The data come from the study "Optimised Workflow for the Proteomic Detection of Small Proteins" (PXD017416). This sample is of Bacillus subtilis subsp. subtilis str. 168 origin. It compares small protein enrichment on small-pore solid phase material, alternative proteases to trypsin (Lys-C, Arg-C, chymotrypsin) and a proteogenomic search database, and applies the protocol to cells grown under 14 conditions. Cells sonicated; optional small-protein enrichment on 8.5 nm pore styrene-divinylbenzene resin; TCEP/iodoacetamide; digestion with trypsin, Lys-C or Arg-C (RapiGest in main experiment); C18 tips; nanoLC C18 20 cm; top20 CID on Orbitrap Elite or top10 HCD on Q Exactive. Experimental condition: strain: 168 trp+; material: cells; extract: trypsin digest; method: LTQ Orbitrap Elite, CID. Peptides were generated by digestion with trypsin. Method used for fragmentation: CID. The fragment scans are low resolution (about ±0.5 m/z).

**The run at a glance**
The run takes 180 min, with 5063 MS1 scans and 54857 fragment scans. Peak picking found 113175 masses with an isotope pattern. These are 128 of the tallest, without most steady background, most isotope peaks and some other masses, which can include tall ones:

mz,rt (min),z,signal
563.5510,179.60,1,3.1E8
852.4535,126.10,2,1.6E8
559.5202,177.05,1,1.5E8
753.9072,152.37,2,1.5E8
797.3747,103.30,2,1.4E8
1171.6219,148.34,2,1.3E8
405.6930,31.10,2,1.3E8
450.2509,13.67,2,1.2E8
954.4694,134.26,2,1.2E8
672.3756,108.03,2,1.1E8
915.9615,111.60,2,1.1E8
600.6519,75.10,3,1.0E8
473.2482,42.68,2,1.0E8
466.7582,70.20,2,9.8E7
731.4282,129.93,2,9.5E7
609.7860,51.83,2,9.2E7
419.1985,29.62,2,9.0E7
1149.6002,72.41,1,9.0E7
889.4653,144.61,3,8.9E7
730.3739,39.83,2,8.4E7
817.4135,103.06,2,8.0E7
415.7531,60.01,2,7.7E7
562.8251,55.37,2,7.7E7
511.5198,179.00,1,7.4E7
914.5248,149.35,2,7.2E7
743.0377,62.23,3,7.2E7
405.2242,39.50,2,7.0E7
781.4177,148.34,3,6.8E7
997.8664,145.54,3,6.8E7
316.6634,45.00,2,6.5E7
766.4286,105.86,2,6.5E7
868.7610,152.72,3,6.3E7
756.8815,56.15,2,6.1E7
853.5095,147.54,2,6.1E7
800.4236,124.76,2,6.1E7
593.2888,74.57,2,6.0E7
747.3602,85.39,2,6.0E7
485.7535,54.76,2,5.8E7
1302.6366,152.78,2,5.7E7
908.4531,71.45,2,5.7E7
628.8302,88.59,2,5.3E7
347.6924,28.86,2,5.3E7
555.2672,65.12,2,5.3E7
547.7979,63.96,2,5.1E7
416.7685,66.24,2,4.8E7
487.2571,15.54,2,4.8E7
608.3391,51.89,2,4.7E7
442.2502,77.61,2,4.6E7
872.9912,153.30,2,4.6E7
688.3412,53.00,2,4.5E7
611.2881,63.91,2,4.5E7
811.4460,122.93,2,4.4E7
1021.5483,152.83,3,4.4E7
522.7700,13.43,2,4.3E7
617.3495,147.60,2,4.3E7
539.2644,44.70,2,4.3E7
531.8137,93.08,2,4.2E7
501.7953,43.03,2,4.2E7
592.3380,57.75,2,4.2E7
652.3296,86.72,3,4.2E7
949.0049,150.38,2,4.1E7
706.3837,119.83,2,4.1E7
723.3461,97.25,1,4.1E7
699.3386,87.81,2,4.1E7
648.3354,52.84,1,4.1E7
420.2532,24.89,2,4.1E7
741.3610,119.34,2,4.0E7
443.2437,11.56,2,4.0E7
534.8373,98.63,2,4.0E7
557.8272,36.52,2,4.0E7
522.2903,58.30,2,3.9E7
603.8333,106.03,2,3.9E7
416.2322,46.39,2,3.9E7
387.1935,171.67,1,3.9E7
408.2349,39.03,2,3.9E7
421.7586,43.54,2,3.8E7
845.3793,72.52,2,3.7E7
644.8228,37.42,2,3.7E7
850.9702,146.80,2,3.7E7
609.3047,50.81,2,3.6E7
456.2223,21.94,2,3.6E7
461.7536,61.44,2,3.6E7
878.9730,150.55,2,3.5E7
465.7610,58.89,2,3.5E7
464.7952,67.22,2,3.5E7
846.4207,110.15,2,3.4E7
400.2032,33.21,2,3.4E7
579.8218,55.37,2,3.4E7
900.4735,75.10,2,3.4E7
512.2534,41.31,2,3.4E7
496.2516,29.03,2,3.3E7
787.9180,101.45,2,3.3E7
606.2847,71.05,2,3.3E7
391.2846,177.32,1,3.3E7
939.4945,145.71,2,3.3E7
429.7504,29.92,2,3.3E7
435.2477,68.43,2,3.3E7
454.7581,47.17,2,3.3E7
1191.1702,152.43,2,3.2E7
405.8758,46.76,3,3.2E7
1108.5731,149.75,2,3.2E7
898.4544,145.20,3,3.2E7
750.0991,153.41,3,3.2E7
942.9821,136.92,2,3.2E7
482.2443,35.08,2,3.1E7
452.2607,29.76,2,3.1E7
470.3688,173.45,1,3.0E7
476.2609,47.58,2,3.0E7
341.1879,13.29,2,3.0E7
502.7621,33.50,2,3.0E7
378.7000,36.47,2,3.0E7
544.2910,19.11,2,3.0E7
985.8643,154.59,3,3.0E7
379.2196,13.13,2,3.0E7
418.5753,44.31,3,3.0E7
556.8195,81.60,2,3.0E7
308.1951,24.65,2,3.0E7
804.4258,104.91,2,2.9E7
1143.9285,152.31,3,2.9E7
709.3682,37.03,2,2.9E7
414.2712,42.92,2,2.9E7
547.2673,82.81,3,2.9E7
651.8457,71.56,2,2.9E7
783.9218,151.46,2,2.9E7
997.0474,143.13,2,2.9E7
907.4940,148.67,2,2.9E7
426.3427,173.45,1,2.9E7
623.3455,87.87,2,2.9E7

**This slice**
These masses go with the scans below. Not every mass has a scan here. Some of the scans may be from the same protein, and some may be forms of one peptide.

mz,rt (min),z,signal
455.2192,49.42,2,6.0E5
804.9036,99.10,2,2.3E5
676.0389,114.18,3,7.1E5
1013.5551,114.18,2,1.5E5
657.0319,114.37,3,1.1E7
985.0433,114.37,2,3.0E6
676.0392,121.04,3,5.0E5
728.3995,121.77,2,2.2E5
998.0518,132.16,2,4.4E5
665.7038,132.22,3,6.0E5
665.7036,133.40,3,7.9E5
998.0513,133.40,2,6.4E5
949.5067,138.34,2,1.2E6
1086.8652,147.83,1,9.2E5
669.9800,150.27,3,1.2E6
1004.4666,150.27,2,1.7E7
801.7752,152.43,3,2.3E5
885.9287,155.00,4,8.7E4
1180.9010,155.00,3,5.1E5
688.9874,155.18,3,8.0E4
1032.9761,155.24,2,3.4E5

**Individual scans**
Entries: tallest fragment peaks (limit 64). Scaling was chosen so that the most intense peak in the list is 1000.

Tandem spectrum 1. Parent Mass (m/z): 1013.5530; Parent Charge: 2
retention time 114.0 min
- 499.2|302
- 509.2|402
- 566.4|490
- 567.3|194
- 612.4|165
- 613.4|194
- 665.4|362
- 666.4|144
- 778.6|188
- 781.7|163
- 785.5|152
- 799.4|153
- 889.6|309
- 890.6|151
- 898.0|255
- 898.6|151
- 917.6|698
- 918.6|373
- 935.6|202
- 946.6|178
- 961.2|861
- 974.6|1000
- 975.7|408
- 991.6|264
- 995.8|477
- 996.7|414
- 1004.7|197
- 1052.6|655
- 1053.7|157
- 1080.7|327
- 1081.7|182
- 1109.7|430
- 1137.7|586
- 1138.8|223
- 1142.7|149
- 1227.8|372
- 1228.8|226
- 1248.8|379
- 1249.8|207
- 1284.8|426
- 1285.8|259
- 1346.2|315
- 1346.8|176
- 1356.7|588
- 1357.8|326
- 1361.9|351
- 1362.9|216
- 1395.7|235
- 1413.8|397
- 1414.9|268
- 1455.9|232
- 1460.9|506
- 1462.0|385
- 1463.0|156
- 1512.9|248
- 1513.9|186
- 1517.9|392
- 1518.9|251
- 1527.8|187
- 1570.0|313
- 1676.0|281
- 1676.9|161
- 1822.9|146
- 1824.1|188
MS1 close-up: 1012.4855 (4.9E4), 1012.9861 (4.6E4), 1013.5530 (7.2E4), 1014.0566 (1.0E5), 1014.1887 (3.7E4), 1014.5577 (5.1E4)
Assignment: no confident match

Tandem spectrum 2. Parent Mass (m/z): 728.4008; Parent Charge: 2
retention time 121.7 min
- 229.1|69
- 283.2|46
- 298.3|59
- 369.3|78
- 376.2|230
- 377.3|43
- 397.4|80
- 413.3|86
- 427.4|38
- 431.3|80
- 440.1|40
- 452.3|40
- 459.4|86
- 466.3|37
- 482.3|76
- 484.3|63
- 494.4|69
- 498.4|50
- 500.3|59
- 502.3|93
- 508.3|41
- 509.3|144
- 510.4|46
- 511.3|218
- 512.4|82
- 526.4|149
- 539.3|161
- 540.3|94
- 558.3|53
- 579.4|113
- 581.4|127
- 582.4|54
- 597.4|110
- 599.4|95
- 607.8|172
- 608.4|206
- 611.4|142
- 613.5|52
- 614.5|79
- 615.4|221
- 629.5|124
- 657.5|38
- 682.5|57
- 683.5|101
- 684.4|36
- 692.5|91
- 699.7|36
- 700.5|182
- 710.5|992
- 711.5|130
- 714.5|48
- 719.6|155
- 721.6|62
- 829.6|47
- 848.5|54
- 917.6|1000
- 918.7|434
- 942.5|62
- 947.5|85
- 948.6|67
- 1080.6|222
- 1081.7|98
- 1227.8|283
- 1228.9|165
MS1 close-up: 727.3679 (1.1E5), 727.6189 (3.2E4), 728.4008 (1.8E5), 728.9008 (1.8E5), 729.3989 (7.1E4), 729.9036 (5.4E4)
Assignment: VEFYPVLVGSAFK (confidence 0.99)
Fragment matches:
mz,ion
452.3,y4
509.3,y5
608.4,y6
721.6,y7
917.6,y9
459.4,y9^2
1080.6,y10
1227.8,y11
614.5,y11^2
229.1,b2
376.2,b3
539.3,b4
848.5,b7
947.5,b8
511.3,a4
719.6,parent-H2O^2
377.3,b3+i
510.4,y5+i
918.7,y9+i
1081.7,y10+i
1228.9,y11+i

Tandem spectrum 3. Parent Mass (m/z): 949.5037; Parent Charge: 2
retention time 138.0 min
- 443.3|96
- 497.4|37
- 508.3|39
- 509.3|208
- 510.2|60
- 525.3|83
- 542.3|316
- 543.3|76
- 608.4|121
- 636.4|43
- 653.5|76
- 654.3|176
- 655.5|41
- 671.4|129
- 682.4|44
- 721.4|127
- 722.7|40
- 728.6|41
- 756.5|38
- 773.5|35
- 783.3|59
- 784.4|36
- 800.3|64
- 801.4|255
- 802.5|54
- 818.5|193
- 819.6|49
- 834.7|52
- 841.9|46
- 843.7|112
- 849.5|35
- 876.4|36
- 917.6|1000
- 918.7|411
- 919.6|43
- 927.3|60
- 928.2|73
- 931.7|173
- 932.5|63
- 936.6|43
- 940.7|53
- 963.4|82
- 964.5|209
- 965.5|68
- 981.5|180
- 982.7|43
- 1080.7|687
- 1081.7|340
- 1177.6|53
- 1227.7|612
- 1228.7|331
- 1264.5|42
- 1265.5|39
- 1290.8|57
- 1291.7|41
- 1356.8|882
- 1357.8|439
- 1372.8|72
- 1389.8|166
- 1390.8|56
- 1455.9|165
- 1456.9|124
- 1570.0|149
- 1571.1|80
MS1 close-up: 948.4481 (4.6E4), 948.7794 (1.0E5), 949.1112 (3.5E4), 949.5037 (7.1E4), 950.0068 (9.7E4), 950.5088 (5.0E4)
Assignment: [Carbamidomethyl]-GTLNVEFYPVLVGSAFK (confidence 0.40)
Fragment matches:
mz,ion
509.3,y5
608.4,y6
721.4,y7
917.6,y9
1080.7,y10
1227.7,y11
1356.8,y12
1455.9,y13
728.6,y13^2
1570.0,y14
443.3,b4
542.3,b5
671.4,b6
818.5,b7
981.5,b8
1177.6,b10
1290.8,b11
1389.8,b12
525.3,b5-NH3
653.5,b6-H2O
654.3,b6-NH3
801.4,b7-NH3
963.4,b8-H2O
964.5,b8-NH3
1372.8,b12-NH3
940.7,parent-H2O^2
510.2,y5+i
543.3,b5+i
655.5,b6-NH3+i
819.6,b7+i
918.7,y9+i
965.5,b8-NH3+i
982.7,b8+i
1081.7,y10+i
1228.7,y11+i
1291.7,b11+i
1357.8,y12+i
1390.8,b12+i
1456.9,y13+i
1571.1,y14+i

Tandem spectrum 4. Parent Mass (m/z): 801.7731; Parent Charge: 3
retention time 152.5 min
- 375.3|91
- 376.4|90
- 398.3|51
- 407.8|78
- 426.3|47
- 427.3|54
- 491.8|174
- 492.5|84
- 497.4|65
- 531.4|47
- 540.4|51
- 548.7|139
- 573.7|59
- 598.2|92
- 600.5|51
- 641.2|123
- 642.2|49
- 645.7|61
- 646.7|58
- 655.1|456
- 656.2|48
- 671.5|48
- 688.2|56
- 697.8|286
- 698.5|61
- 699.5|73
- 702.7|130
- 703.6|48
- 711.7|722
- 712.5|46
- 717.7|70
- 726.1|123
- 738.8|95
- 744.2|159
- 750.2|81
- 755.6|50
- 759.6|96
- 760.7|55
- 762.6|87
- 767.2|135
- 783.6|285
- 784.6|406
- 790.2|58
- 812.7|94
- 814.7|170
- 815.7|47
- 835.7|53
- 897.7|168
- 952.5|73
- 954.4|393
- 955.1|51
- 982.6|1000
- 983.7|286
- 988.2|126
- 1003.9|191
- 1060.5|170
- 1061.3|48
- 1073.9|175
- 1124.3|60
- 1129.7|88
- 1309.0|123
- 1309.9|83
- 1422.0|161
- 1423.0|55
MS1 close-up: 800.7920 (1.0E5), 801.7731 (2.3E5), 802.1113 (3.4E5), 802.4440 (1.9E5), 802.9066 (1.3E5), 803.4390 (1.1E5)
Assignment: GVQLVLDAVLDYLPAPTDVAAIK with a sodium ion in place of a proton (+21.982 Da); the site is not settled (confidence 0.40)
Fragment matches:
mz,ion
717.7,y7
814.7,y8
982.6,y10
548.7,y11^2
698.5,y13^2
897.7,y17^2
954.4,y18^2
1003.9,y19^2
1060.5,y20^2
1124.3,y21^2
398.3,b4
497.4,b5
573.7,b11^2
1309.0,b12
655.1,b12^2
1422.0,b13
711.7,b13^2
702.7,b13-H2O^2
815.7,y8+i
983.7,y10+i
1309.9,b12+i
1423.0,b13+i

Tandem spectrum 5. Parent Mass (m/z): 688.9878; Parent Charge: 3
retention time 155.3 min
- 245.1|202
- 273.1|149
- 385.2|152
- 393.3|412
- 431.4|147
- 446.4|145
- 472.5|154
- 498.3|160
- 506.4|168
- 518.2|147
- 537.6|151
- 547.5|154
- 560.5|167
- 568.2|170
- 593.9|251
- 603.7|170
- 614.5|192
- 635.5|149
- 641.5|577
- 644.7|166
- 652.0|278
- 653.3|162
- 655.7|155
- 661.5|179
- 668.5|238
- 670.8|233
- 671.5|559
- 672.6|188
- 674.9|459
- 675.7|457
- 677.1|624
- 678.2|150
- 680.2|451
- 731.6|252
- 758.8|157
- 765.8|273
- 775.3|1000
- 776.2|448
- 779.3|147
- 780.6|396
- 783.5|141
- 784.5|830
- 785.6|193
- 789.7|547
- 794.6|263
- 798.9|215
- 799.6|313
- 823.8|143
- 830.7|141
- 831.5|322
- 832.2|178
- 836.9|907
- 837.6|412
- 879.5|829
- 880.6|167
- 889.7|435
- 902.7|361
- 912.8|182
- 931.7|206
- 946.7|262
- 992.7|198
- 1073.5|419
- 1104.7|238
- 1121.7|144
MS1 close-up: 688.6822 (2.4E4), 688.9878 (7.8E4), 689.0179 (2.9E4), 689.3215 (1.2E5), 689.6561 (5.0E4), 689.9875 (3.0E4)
Assignment: [Carbamidomethyl]-NSLIEAVC[Carbamidomethyl]ELDEELMDK (confidence 0.55) / NSLIE[Carbamidomethyl]AVC[Carbamidomethyl]ELDEELMDK (confidence 0.05)
Fragment matches for the first candidate:
mz,ion
393.3,y3
506.4,y4
635.5,y5
879.5,y7
992.7,y8
1121.7,y9
641.5,y10^2
614.5,b5
784.5,b7
1073.5,b9
537.6,b9^2
593.9,b10^2
780.6,b13^2
836.9,b14^2
902.7,b15^2
785.6,b7+i
880.6,y7+i

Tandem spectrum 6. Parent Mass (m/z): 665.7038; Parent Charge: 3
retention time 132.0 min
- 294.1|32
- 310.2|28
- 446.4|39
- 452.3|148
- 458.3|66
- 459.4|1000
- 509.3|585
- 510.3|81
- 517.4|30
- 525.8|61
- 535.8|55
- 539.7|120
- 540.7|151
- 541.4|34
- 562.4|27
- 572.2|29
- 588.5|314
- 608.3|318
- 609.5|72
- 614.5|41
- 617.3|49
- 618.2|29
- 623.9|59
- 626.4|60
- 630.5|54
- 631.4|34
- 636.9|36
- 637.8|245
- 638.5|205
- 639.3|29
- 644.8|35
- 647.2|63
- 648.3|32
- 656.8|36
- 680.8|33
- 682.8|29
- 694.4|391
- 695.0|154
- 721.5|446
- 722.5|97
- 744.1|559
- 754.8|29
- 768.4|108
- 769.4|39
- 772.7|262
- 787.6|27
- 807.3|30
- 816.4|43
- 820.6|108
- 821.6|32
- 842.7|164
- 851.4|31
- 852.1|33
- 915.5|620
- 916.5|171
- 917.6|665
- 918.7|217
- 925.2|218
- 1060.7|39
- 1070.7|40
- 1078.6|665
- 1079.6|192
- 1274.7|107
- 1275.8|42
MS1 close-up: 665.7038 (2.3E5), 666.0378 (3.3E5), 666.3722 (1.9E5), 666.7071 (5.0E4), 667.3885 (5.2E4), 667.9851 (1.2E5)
Compared with scan 2, the neutral mass is about 539.30 Da heavier. Recurring here: that scan's y4, y5, y6, y7, y9, y9^2 and y11^2. Moved by the same mass: scan 2's b2 to 768.4 (b7 here), b3 to 915.5 (b8 here), b4 to 1078.6 (b9 here).
Assignment: [Delta:H(2)C(2)]-KGTLNVEFYPVLVGSAFK (confidence 0.70)
Fragment matches:
mz,ion
294.1,y2
452.3,y4
509.3,y5
608.3,y6
721.5,y7
820.6,y8
917.6,y9
459.4,y9^2
540.7,y10^2
614.5,y11^2
768.4,b7
915.5,b8
458.3,b8^2
1078.6,b9
539.7,b9^2
588.5,b10^2
1274.7,b11
637.8,b11^2
694.4,b12^2
744.1,b13^2
772.7,b14^2
851.4,b16^2
925.2,b17^2
510.3,y5+i
609.5,y6+i
722.5,y7+i
769.4,b7+i
821.6,y8+i
916.5,b8+i
918.7,y9+i
1079.6,b9+i
1275.8,b11+i

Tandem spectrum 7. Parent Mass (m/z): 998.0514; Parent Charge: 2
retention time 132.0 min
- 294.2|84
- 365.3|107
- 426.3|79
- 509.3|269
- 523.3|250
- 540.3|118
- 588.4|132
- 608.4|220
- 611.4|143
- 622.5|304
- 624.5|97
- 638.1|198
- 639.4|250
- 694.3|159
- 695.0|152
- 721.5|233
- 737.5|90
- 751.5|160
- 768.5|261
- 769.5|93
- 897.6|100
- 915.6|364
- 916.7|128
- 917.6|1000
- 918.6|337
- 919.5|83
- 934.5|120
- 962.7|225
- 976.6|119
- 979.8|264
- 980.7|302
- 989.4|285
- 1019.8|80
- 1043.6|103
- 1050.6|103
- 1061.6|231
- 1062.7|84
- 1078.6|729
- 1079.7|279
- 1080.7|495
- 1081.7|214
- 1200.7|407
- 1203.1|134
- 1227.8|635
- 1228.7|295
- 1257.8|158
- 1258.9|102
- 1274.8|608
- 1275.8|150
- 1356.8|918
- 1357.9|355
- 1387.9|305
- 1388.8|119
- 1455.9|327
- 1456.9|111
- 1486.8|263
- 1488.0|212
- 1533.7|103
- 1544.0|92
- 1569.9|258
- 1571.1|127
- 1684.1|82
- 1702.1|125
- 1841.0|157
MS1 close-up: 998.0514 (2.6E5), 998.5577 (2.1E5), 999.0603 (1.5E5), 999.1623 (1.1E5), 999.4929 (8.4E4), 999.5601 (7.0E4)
Against scan 2, the neutral mass is about 539.30 Da heavier. The peaks in common include that scan's y5, y6, y7, y9, y10 and y11. Moved by the same mass: that scan's b2 to 768.5 (b7 here), b3 to 915.6 (b8 here), b4 to 1078.6 (b9 here), b7 to 1387.9 (b12 here), b8 to 1486.8 (b13 here).
Assignment: [Delta:H(2)C(2)]-KGTLNVEFYPVLVGSAFK (confidence 0.85)
Fragment matches:
mz,ion
294.2,y2
365.3,y3
509.3,y5
608.4,y6
721.5,y7
917.6,y9
1080.7,y10
1227.8,y11
1356.8,y12
1455.9,y13
1569.9,y14
1841.0,y17
426.3,b4
540.3,b5
639.4,b6
768.5,b7
915.6,b8
1078.6,b9
588.4,b10^2
1274.8,b11
638.1,b11^2
1387.9,b12
1486.8,b13
1544.0,b14
1702.1,b16
523.3,b5-NH3
622.5,b6-NH3
751.5,b7-NH3
897.6,b8-H2O
1061.6,b9-NH3
1257.8,b11-NH3
611.4,a6
1050.6,a9
989.4,parent-H2O^2
769.5,b7+i
916.7,b8+i
918.6,y9+i
1079.7,b9+i
1081.7,y10+i
1228.7,y11+i
1258.9,b11-NH3+i
1275.8,b11+i
1357.9,y12+i
1388.8,b12+i
1456.9,y13+i
1488.0,b13+i
1571.1,y14+i

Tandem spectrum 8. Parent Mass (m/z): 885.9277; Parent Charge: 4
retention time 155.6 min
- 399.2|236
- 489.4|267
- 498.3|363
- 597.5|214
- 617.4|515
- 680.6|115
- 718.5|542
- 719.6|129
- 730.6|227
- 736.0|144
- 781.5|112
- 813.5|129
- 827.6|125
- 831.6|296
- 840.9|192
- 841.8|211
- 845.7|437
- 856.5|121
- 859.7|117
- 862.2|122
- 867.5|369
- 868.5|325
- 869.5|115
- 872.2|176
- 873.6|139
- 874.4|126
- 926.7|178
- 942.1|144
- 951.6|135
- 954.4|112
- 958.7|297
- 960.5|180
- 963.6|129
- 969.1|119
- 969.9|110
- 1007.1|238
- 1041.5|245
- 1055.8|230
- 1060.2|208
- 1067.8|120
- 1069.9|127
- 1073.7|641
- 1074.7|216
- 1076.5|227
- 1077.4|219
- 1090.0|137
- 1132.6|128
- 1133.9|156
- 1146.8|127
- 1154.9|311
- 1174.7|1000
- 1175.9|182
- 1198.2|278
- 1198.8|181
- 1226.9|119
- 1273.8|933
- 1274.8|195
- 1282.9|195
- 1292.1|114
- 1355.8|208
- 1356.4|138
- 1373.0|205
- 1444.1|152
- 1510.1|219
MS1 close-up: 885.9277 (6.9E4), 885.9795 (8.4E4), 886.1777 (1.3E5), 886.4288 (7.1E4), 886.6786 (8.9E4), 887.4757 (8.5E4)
Assignment: NSLIEAVC[Carbamidomethyl]ELDEELMDKYLEGEEITIDELK (confidence 0.90)
Fragment matches:
mz,ion
617.4,y5
718.5,y6
831.6,y7
960.5,y8
1146.8,y10
963.6,y16^2
680.6,y17^3
1133.9,b19^2
1226.9,b21^2
813.5,y7-H2O
1355.8,b23^2 or b12-H2O
719.6,y6+i

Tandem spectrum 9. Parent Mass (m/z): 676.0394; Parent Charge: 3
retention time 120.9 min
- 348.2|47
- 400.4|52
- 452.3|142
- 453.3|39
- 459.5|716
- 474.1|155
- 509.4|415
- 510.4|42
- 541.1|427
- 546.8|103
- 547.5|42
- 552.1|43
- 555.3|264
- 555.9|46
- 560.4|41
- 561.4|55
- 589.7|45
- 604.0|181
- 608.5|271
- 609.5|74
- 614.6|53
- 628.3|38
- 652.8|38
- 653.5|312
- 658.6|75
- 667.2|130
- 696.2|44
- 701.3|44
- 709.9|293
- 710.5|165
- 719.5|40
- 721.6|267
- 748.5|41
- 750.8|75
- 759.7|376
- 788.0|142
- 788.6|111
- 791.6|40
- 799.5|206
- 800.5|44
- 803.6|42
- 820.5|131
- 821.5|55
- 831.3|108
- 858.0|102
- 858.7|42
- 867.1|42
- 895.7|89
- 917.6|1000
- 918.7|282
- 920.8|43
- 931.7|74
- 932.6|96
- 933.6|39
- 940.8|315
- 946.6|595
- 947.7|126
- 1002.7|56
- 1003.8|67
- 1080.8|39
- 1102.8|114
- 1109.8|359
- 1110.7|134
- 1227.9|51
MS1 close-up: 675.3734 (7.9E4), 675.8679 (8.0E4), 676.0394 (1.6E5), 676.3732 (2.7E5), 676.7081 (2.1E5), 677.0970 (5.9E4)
Against scan 7, the neutral mass is about 31.01 Da heavier. The peaks in common include that scan's y5, y6, y7, y9, y10 and y11. Shifted by that mass, divided by the ion's charge: scan 7's b7 to 799.5, b8 to 946.6, b9 to 1109.8, b10^2 to 604.0, b11^2 to 653.5.
Assignment: [Carbamidomethyl]-KGTLNVEFYPVLVGSAFK (confidence 0.55)
Fragment matches:
mz,ion
452.3,y4
509.4,y5
608.5,y6
721.6,y7
820.5,y8
917.6,y9
459.5,y9^2
1080.8,y10
541.1,y10^2
1227.9,y11
614.6,y11^2
799.5,b7
400.4,b7^2
946.6,b8
474.1,b8^2
1109.8,b9
555.3,b9^2
604.0,b10^2
653.5,b11^2
709.9,b12^2
759.7,b13^2
788.0,b14^2
867.1,b16^2
940.8,b17^2
803.6,y8-NH3
719.5,y13-H2O^2
858.0,b16-H2O^2
453.3,y4+i
510.4,y5+i
609.5,y6+i
800.5,b7+i
821.5,y8+i
918.7,y9+i
947.7,b8+i
1110.7,b9+i

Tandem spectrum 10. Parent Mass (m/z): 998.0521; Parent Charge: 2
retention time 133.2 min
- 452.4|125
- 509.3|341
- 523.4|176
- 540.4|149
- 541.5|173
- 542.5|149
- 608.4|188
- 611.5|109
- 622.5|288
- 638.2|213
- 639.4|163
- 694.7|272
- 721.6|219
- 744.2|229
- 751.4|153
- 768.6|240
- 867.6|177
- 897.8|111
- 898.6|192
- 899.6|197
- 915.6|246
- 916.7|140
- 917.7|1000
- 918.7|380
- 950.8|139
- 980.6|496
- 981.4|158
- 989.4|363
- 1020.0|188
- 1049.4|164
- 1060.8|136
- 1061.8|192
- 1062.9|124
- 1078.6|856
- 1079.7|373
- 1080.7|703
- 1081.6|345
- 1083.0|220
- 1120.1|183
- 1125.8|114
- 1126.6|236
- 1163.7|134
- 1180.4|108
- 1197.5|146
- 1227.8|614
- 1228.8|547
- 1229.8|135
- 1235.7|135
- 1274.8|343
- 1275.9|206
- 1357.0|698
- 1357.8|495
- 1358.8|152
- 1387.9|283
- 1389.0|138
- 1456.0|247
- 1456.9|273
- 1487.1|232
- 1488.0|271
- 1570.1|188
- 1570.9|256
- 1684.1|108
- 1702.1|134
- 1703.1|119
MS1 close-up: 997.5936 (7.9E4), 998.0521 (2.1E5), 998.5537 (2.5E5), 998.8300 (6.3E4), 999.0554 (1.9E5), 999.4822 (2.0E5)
The same precursor as scan 7. Recurring here: that scan's y6, y7, y9, y10, y11, y12, y13 and y14.
Assignment: [Delta:H(2)C(2)]-KGTLNVEFYPVLVGSAFK (confidence 0.55)
Fragment matches:
mz,ion
452.4,y4
509.3,y5
608.4,y6
721.6,y7
917.7,y9
1080.7,y10
1227.8,y11
1357.0,y12
1456.0,y13
1570.1,y14
540.4,b5
768.6,b7
915.6,b8
1078.6,b9
1274.8,b11
638.2,b11^2
1387.9,b12
694.7,b12^2
1487.1,b13
744.2,b13^2
1702.1,b16
899.6,y9-H2O
523.4,b5-NH3
622.5,b6-NH3
751.4,b7-NH3
898.6,b8-NH3
1684.1,b16-H2O
611.5,a6
989.4,parent-H2O^2
916.7,b8+i
918.7,y9+i
1079.7,b9+i
1081.6,y10+i
1228.8,y11+i
1275.9,b11+i
1357.8,y12+i
1389.0,b12+i
1456.9,y13+i
1703.1,b16+i

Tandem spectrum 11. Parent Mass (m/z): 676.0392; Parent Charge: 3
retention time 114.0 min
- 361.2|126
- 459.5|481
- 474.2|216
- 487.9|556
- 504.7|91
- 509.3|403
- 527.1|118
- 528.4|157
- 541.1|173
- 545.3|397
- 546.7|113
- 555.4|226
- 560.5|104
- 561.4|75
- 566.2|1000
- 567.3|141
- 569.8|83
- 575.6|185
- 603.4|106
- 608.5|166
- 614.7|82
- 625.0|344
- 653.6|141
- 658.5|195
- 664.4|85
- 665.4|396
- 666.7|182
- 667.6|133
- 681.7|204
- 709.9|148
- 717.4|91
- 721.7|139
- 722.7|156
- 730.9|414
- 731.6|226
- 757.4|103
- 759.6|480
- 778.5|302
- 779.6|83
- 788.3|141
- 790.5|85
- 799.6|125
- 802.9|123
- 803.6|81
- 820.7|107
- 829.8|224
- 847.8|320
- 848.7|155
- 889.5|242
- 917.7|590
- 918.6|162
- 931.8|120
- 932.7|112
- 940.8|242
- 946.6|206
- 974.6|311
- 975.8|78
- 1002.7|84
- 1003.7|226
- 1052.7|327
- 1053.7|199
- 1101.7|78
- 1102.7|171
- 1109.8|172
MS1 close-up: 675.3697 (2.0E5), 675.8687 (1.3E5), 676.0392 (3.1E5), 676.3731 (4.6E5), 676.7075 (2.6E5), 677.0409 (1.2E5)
Assignment: [Carbamidomethyl]-KGTLNVEFYPVLVGSAFK (confidence 0.50) / KGTLNVE[Carbamidomethyl]FYPVLVGSAFK (confidence 0.10) / K[Carbamidomethyl]GTLNVEFYPVLVGSAFK (confidence 0.05)
Fragment matches for the first candidate:
mz,ion
509.3,y5
608.5,y6
721.7,y7
820.7,y8
917.7,y9
459.5,y9^2
541.1,y10^2
614.7,y11^2
799.6,b7
946.6,b8
1109.8,b9
555.4,b9^2
653.6,b11^2
709.9,b12^2
759.6,b13^2
788.3,b14^2
940.8,b17^2
931.8,b17-H2O^2
918.6,y9+i

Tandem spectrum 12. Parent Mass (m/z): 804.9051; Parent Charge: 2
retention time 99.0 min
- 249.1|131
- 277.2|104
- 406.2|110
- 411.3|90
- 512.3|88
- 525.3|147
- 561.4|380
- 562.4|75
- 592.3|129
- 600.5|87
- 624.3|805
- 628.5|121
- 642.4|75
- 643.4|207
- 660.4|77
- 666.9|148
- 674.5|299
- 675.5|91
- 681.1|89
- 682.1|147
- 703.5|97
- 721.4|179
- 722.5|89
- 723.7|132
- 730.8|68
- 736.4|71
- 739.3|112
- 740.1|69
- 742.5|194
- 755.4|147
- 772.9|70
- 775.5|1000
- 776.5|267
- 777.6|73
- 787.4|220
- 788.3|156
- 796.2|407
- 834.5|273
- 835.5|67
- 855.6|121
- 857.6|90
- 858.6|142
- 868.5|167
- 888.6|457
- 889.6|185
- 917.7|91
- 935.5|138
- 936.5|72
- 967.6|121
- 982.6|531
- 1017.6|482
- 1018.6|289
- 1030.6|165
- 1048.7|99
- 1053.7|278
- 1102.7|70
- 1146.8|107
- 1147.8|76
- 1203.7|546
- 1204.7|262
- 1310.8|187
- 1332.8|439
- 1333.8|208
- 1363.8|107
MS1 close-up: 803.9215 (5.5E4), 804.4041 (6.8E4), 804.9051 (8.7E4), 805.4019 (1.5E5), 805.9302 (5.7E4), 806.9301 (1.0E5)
Assignment: YLEGEEITIDE[Carbamidomethyl]LK (confidence 0.35) / YLEGEEITID[Carbamidomethyl]ELK (confidence 0.35)
Fragment matches for the first candidate:
mz,ion
561.4,y4
674.5,y5
775.5,y6
888.6,y7
1017.6,y8
1146.8,y9
1203.7,y10
1332.8,y11
666.9,y11^2
723.7,y12^2
277.2,b2
406.2,b3
592.3,b5
721.4,b6
834.5,b7
935.5,b8
1048.7,b9
1030.6,b9-H2O
249.1,a2
796.2,parent-H2O^2
562.4,y4+i
675.5,y5+i
722.5,b6+i
776.5,y6+i
835.5,b7+i
889.6,y7+i
936.5,b8+i
1018.6,y8+i
1147.8,y9+i
1204.7,y10+i
1333.8,y11+i

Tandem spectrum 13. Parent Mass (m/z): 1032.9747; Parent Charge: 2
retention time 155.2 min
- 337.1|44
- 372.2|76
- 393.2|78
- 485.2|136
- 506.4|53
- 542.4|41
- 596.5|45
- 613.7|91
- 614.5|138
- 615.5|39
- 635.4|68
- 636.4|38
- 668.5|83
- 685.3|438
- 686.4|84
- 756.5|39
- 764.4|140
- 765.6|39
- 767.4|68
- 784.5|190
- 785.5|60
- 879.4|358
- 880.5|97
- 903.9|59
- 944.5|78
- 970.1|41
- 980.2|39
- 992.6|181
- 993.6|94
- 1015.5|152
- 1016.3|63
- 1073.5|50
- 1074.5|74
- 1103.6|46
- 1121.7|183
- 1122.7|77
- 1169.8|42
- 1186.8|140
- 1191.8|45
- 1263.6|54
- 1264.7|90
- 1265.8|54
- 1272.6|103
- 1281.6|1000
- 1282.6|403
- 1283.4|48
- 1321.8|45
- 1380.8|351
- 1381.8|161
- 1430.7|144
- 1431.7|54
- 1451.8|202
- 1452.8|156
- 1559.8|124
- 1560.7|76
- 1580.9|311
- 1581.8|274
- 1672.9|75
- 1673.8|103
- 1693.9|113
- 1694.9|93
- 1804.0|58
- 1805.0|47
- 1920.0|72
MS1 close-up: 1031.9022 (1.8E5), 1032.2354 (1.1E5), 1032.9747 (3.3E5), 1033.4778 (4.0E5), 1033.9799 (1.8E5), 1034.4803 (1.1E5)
Assignment: [Carbamidomethyl]-NSLIEAVC[Carbamidomethyl]ELDEELMDK (confidence 0.75)
Fragment matches:
mz,ion
393.2,y3
506.4,y4
635.4,y5
764.4,y6
879.4,y7
992.6,y8
1121.7,y9
1281.6,y10
1380.8,y11
1451.8,y12
1580.9,y13
1693.9,y14
372.2,b3
485.2,b4
614.5,b5
685.3,b6
784.5,b7
944.5,b8
1073.5,b9
1186.8,b10
1430.7,b12
1559.8,b13
1672.9,b14
1804.0,b15
1103.6,y9-H2O
1263.6,y10-H2O
1264.7,y10-NH3
596.5,b5-H2O
668.5,b6-NH3
767.4,b7-NH3
1169.8,b10-NH3
756.5,a7
615.5,b5+i
686.4,b6+i
765.6,y6+i
785.5,b7+i
880.5,y7+i
993.6,y8+i
1122.7,y9+i
1265.8,y10-NH3+i
1282.6,y10+i
1381.8,y11+i
1431.7,b12+i
1452.8,y12+i
1560.7,b13+i
1581.8,y13+i
1694.9,y14+i
1805.0,b15+i

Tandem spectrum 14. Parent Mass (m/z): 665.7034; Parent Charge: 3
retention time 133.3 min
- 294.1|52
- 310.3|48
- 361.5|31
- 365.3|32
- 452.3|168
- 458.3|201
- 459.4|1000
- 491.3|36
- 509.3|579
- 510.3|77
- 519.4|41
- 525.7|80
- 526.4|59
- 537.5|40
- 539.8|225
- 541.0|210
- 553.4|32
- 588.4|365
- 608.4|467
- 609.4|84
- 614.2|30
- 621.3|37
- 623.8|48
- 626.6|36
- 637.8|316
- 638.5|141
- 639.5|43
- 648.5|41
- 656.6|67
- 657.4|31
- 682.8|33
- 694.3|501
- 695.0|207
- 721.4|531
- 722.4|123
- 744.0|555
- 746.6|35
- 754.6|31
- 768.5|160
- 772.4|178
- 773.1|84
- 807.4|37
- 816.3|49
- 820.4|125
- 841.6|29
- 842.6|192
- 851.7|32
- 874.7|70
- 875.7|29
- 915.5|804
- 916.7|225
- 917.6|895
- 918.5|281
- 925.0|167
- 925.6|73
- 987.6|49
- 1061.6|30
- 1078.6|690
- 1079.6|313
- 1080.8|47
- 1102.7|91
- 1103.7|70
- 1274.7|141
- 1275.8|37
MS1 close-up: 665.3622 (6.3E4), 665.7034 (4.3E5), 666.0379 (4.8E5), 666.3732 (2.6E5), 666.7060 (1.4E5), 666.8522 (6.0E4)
Same neutral mass as scan 7, in a different charge state. The peaks in common include that scan's b11, b11^2, y2, y3, y5, y6, y7 and y9.
Assignment: [Delta:H(2)C(2)]-KGTLNVEFYPVLVGSAFK (confidence 0.65)
Fragment matches:
mz,ion
294.1,y2
365.3,y3
452.3,y4
509.3,y5
608.4,y6
721.4,y7
361.5,y7^2
820.4,y8
917.6,y9
459.4,y9^2
768.5,b7
915.5,b8
458.3,b8^2
1078.6,b9
539.8,b9^2
588.4,b10^2
1274.7,b11
637.8,b11^2
694.3,b12^2
744.0,b13^2
772.4,b14^2
851.7,b16^2
925.0,b17^2
491.3,y5-H2O
621.3,b6-H2O
1061.6,b9-NH3
510.3,y5+i
609.4,y6+i
722.4,y7+i
918.5,y9+i
1079.6,b9+i
1275.8,b11+i

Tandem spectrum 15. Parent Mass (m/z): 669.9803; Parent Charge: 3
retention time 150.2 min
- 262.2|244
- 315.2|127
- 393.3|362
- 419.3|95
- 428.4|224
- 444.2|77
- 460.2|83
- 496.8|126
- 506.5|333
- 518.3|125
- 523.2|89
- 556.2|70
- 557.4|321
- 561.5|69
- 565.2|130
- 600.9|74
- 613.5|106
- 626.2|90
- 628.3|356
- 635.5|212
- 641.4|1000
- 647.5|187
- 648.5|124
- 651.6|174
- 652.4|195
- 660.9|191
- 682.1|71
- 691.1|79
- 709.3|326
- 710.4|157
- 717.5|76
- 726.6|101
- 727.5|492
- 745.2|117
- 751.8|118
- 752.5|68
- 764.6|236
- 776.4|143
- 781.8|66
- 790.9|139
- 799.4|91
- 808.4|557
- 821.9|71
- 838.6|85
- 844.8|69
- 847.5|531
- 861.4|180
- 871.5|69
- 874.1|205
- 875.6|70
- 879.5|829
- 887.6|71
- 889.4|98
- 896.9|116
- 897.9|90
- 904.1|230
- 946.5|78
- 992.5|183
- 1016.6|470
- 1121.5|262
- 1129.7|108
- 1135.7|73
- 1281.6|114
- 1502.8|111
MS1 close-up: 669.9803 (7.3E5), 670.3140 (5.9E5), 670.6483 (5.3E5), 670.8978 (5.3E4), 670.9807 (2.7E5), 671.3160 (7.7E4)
Assignment: NSLIEAVC[Carbamidomethyl]ELDEELMDK (confidence 0.99)
Fragment matches:
mz,ion
262.2,y2
393.3,y3
506.5,y4
635.5,y5
764.6,y6
879.5,y7
992.5,y8
496.8,y8^2
1121.5,y9
561.5,y9^2
1281.6,y10
641.4,y10^2
691.1,y11^2
726.6,y12^2
790.9,y13^2
847.5,y14^2
904.1,y15^2
315.2,b3
428.4,b4
557.4,b5
628.3,b6
727.5,b7
887.6,b8
444.2,b8^2
1016.6,b9
1129.7,b10
565.2,b10^2
1502.8,b13
751.8,b13^2
808.4,b14^2
874.1,b15^2
861.4,y7-H2O
682.1,y11-H2O^2
717.5,y12-H2O^2
838.6,y14-H2O^2
556.2,b10-H2O^2
799.4,b14-H2O^2

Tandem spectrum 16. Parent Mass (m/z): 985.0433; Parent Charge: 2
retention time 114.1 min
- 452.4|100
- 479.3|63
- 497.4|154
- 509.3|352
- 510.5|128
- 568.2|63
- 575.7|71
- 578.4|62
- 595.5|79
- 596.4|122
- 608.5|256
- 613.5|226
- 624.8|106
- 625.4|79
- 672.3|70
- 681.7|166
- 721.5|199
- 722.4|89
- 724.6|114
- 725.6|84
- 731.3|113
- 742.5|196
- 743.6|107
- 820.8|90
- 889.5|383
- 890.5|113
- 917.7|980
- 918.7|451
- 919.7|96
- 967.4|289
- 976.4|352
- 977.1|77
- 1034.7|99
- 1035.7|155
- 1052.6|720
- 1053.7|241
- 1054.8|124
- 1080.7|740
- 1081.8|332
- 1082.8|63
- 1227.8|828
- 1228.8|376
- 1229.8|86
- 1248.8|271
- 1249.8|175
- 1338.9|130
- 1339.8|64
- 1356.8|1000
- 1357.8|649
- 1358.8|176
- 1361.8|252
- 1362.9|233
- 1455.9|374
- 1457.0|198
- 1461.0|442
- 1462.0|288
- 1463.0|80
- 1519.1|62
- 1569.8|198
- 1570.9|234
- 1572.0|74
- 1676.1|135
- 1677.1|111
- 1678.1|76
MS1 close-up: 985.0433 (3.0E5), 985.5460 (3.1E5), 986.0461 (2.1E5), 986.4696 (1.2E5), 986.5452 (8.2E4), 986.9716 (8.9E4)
Against scan 7, the neutral mass is about 26.02 Da lighter. The peaks in common include scan 7's y5, y6, y7, y9, y10, y11, y12 and y13. Moved by the same mass: that scan's b6 to 613.5, b7 to 742.5, b8 to 889.5, b9 to 1052.6, b11 to 1248.8.
Assignment: KGTLNVEFYPVLVGSAFK (confidence 0.99)
Fragment matches:
mz,ion
452.4,y4
509.3,y5
608.5,y6
721.5,y7
917.7,y9
1080.7,y10
1227.8,y11
1356.8,y12
1455.9,y13
613.5,b6
742.5,b7
889.5,b8
1052.6,b9
1248.8,b11
1361.8,b12
681.7,b12^2
1461.0,b13
1676.1,b16
1338.9,y12-H2O
497.4,b5-NH3
595.5,b6-H2O
596.4,b6-NH3
724.6,b7-H2O
1035.7,b9-NH3
976.4,parent-H2O^2
510.5,y5+i
722.4,y7+i
743.6,b7+i
890.5,b8+i
918.7,y9+i
1053.7,b9+i
1081.8,y10+i
1228.8,y11+i
1249.8,b11+i
1357.8,y12+i
1362.9,b12+i
1457.0,y13+i
1462.0,b13+i
1677.1,b16+i

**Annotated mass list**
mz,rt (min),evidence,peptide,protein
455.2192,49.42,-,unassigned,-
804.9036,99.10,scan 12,YLEGEEITIDE[Carbamidomethyl]LK (only a guess),"fusA, if the peptide is right"
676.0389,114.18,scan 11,[Carbamidomethyl]-KGTLNVEFYPVLVGSAFK (only a guess),"fusA, if the peptide is right"
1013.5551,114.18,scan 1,unassigned,-
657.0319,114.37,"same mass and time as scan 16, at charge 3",KGTLNVEFYPVLVGSAFK,fusA
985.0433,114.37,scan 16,KGTLNVEFYPVLVGSAFK,fusA
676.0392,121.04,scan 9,[Carbamidomethyl]-KGTLNVEFYPVLVGSAFK (uncertain),"fusA, if the peptide is right"
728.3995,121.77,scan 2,VEFYPVLVGSAFK,fusA
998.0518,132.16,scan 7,[Delta:H(2)C(2)]-KGTLNVEFYPVLVGSAFK,fusA
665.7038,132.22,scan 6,[Delta:H(2)C(2)]-KGTLNVEFYPVLVGSAFK (uncertain),"fusA, if the peptide is right"
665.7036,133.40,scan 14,[Delta:H(2)C(2)]-KGTLNVEFYPVLVGSAFK (uncertain),"fusA, if the peptide is right"
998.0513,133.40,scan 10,[Delta:H(2)C(2)]-KGTLNVEFYPVLVGSAFK (uncertain),"fusA, if the peptide is right"
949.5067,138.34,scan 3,[Carbamidomethyl]-GTLNVEFYPVLVGSAFK (only a guess),"fusA, if the peptide is right"
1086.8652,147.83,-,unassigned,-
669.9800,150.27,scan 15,NSLIEAVC[Carbamidomethyl]ELDEELMDK,fusA
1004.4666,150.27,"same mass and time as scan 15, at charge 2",NSLIEAVC[Carbamidomethyl]ELDEELMDK,fusA
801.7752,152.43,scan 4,"GVQLVLDAVLDYLPAPTDVAAIK plus a sodium ion in place of a proton (+21.982 Da), site not determined (only a guess)","fusA, if the peptide is right"
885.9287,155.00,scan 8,NSLIEAVC[Carbamidomethyl]ELDEELMDKYLEGEEITIDELK,fusA
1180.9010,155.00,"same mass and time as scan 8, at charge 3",NSLIEAVC[Carbamidomethyl]ELDEELMDKYLEGEEITIDELK,fusA
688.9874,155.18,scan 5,[Carbamidomethyl]-NSLIEAVC[Carbamidomethyl]ELDEELMDK (uncertain),"fusA, if the peptide is right"
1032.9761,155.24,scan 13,[Carbamidomethyl]-NSLIEAVC[Carbamidomethyl]ELDEELMDK (uncertain),"fusA, if the peptide is right"

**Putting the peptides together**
- Scans 2, 7, 8, 15 and 16: 4 peptides of Elongation factor G (fusA, P80868). These scans cover residues 212-241 and 246-263 of its 692 residues. Scans 3, 4, 5, 6, 9, 10, 11, 12, 13 and 14 may belong here too.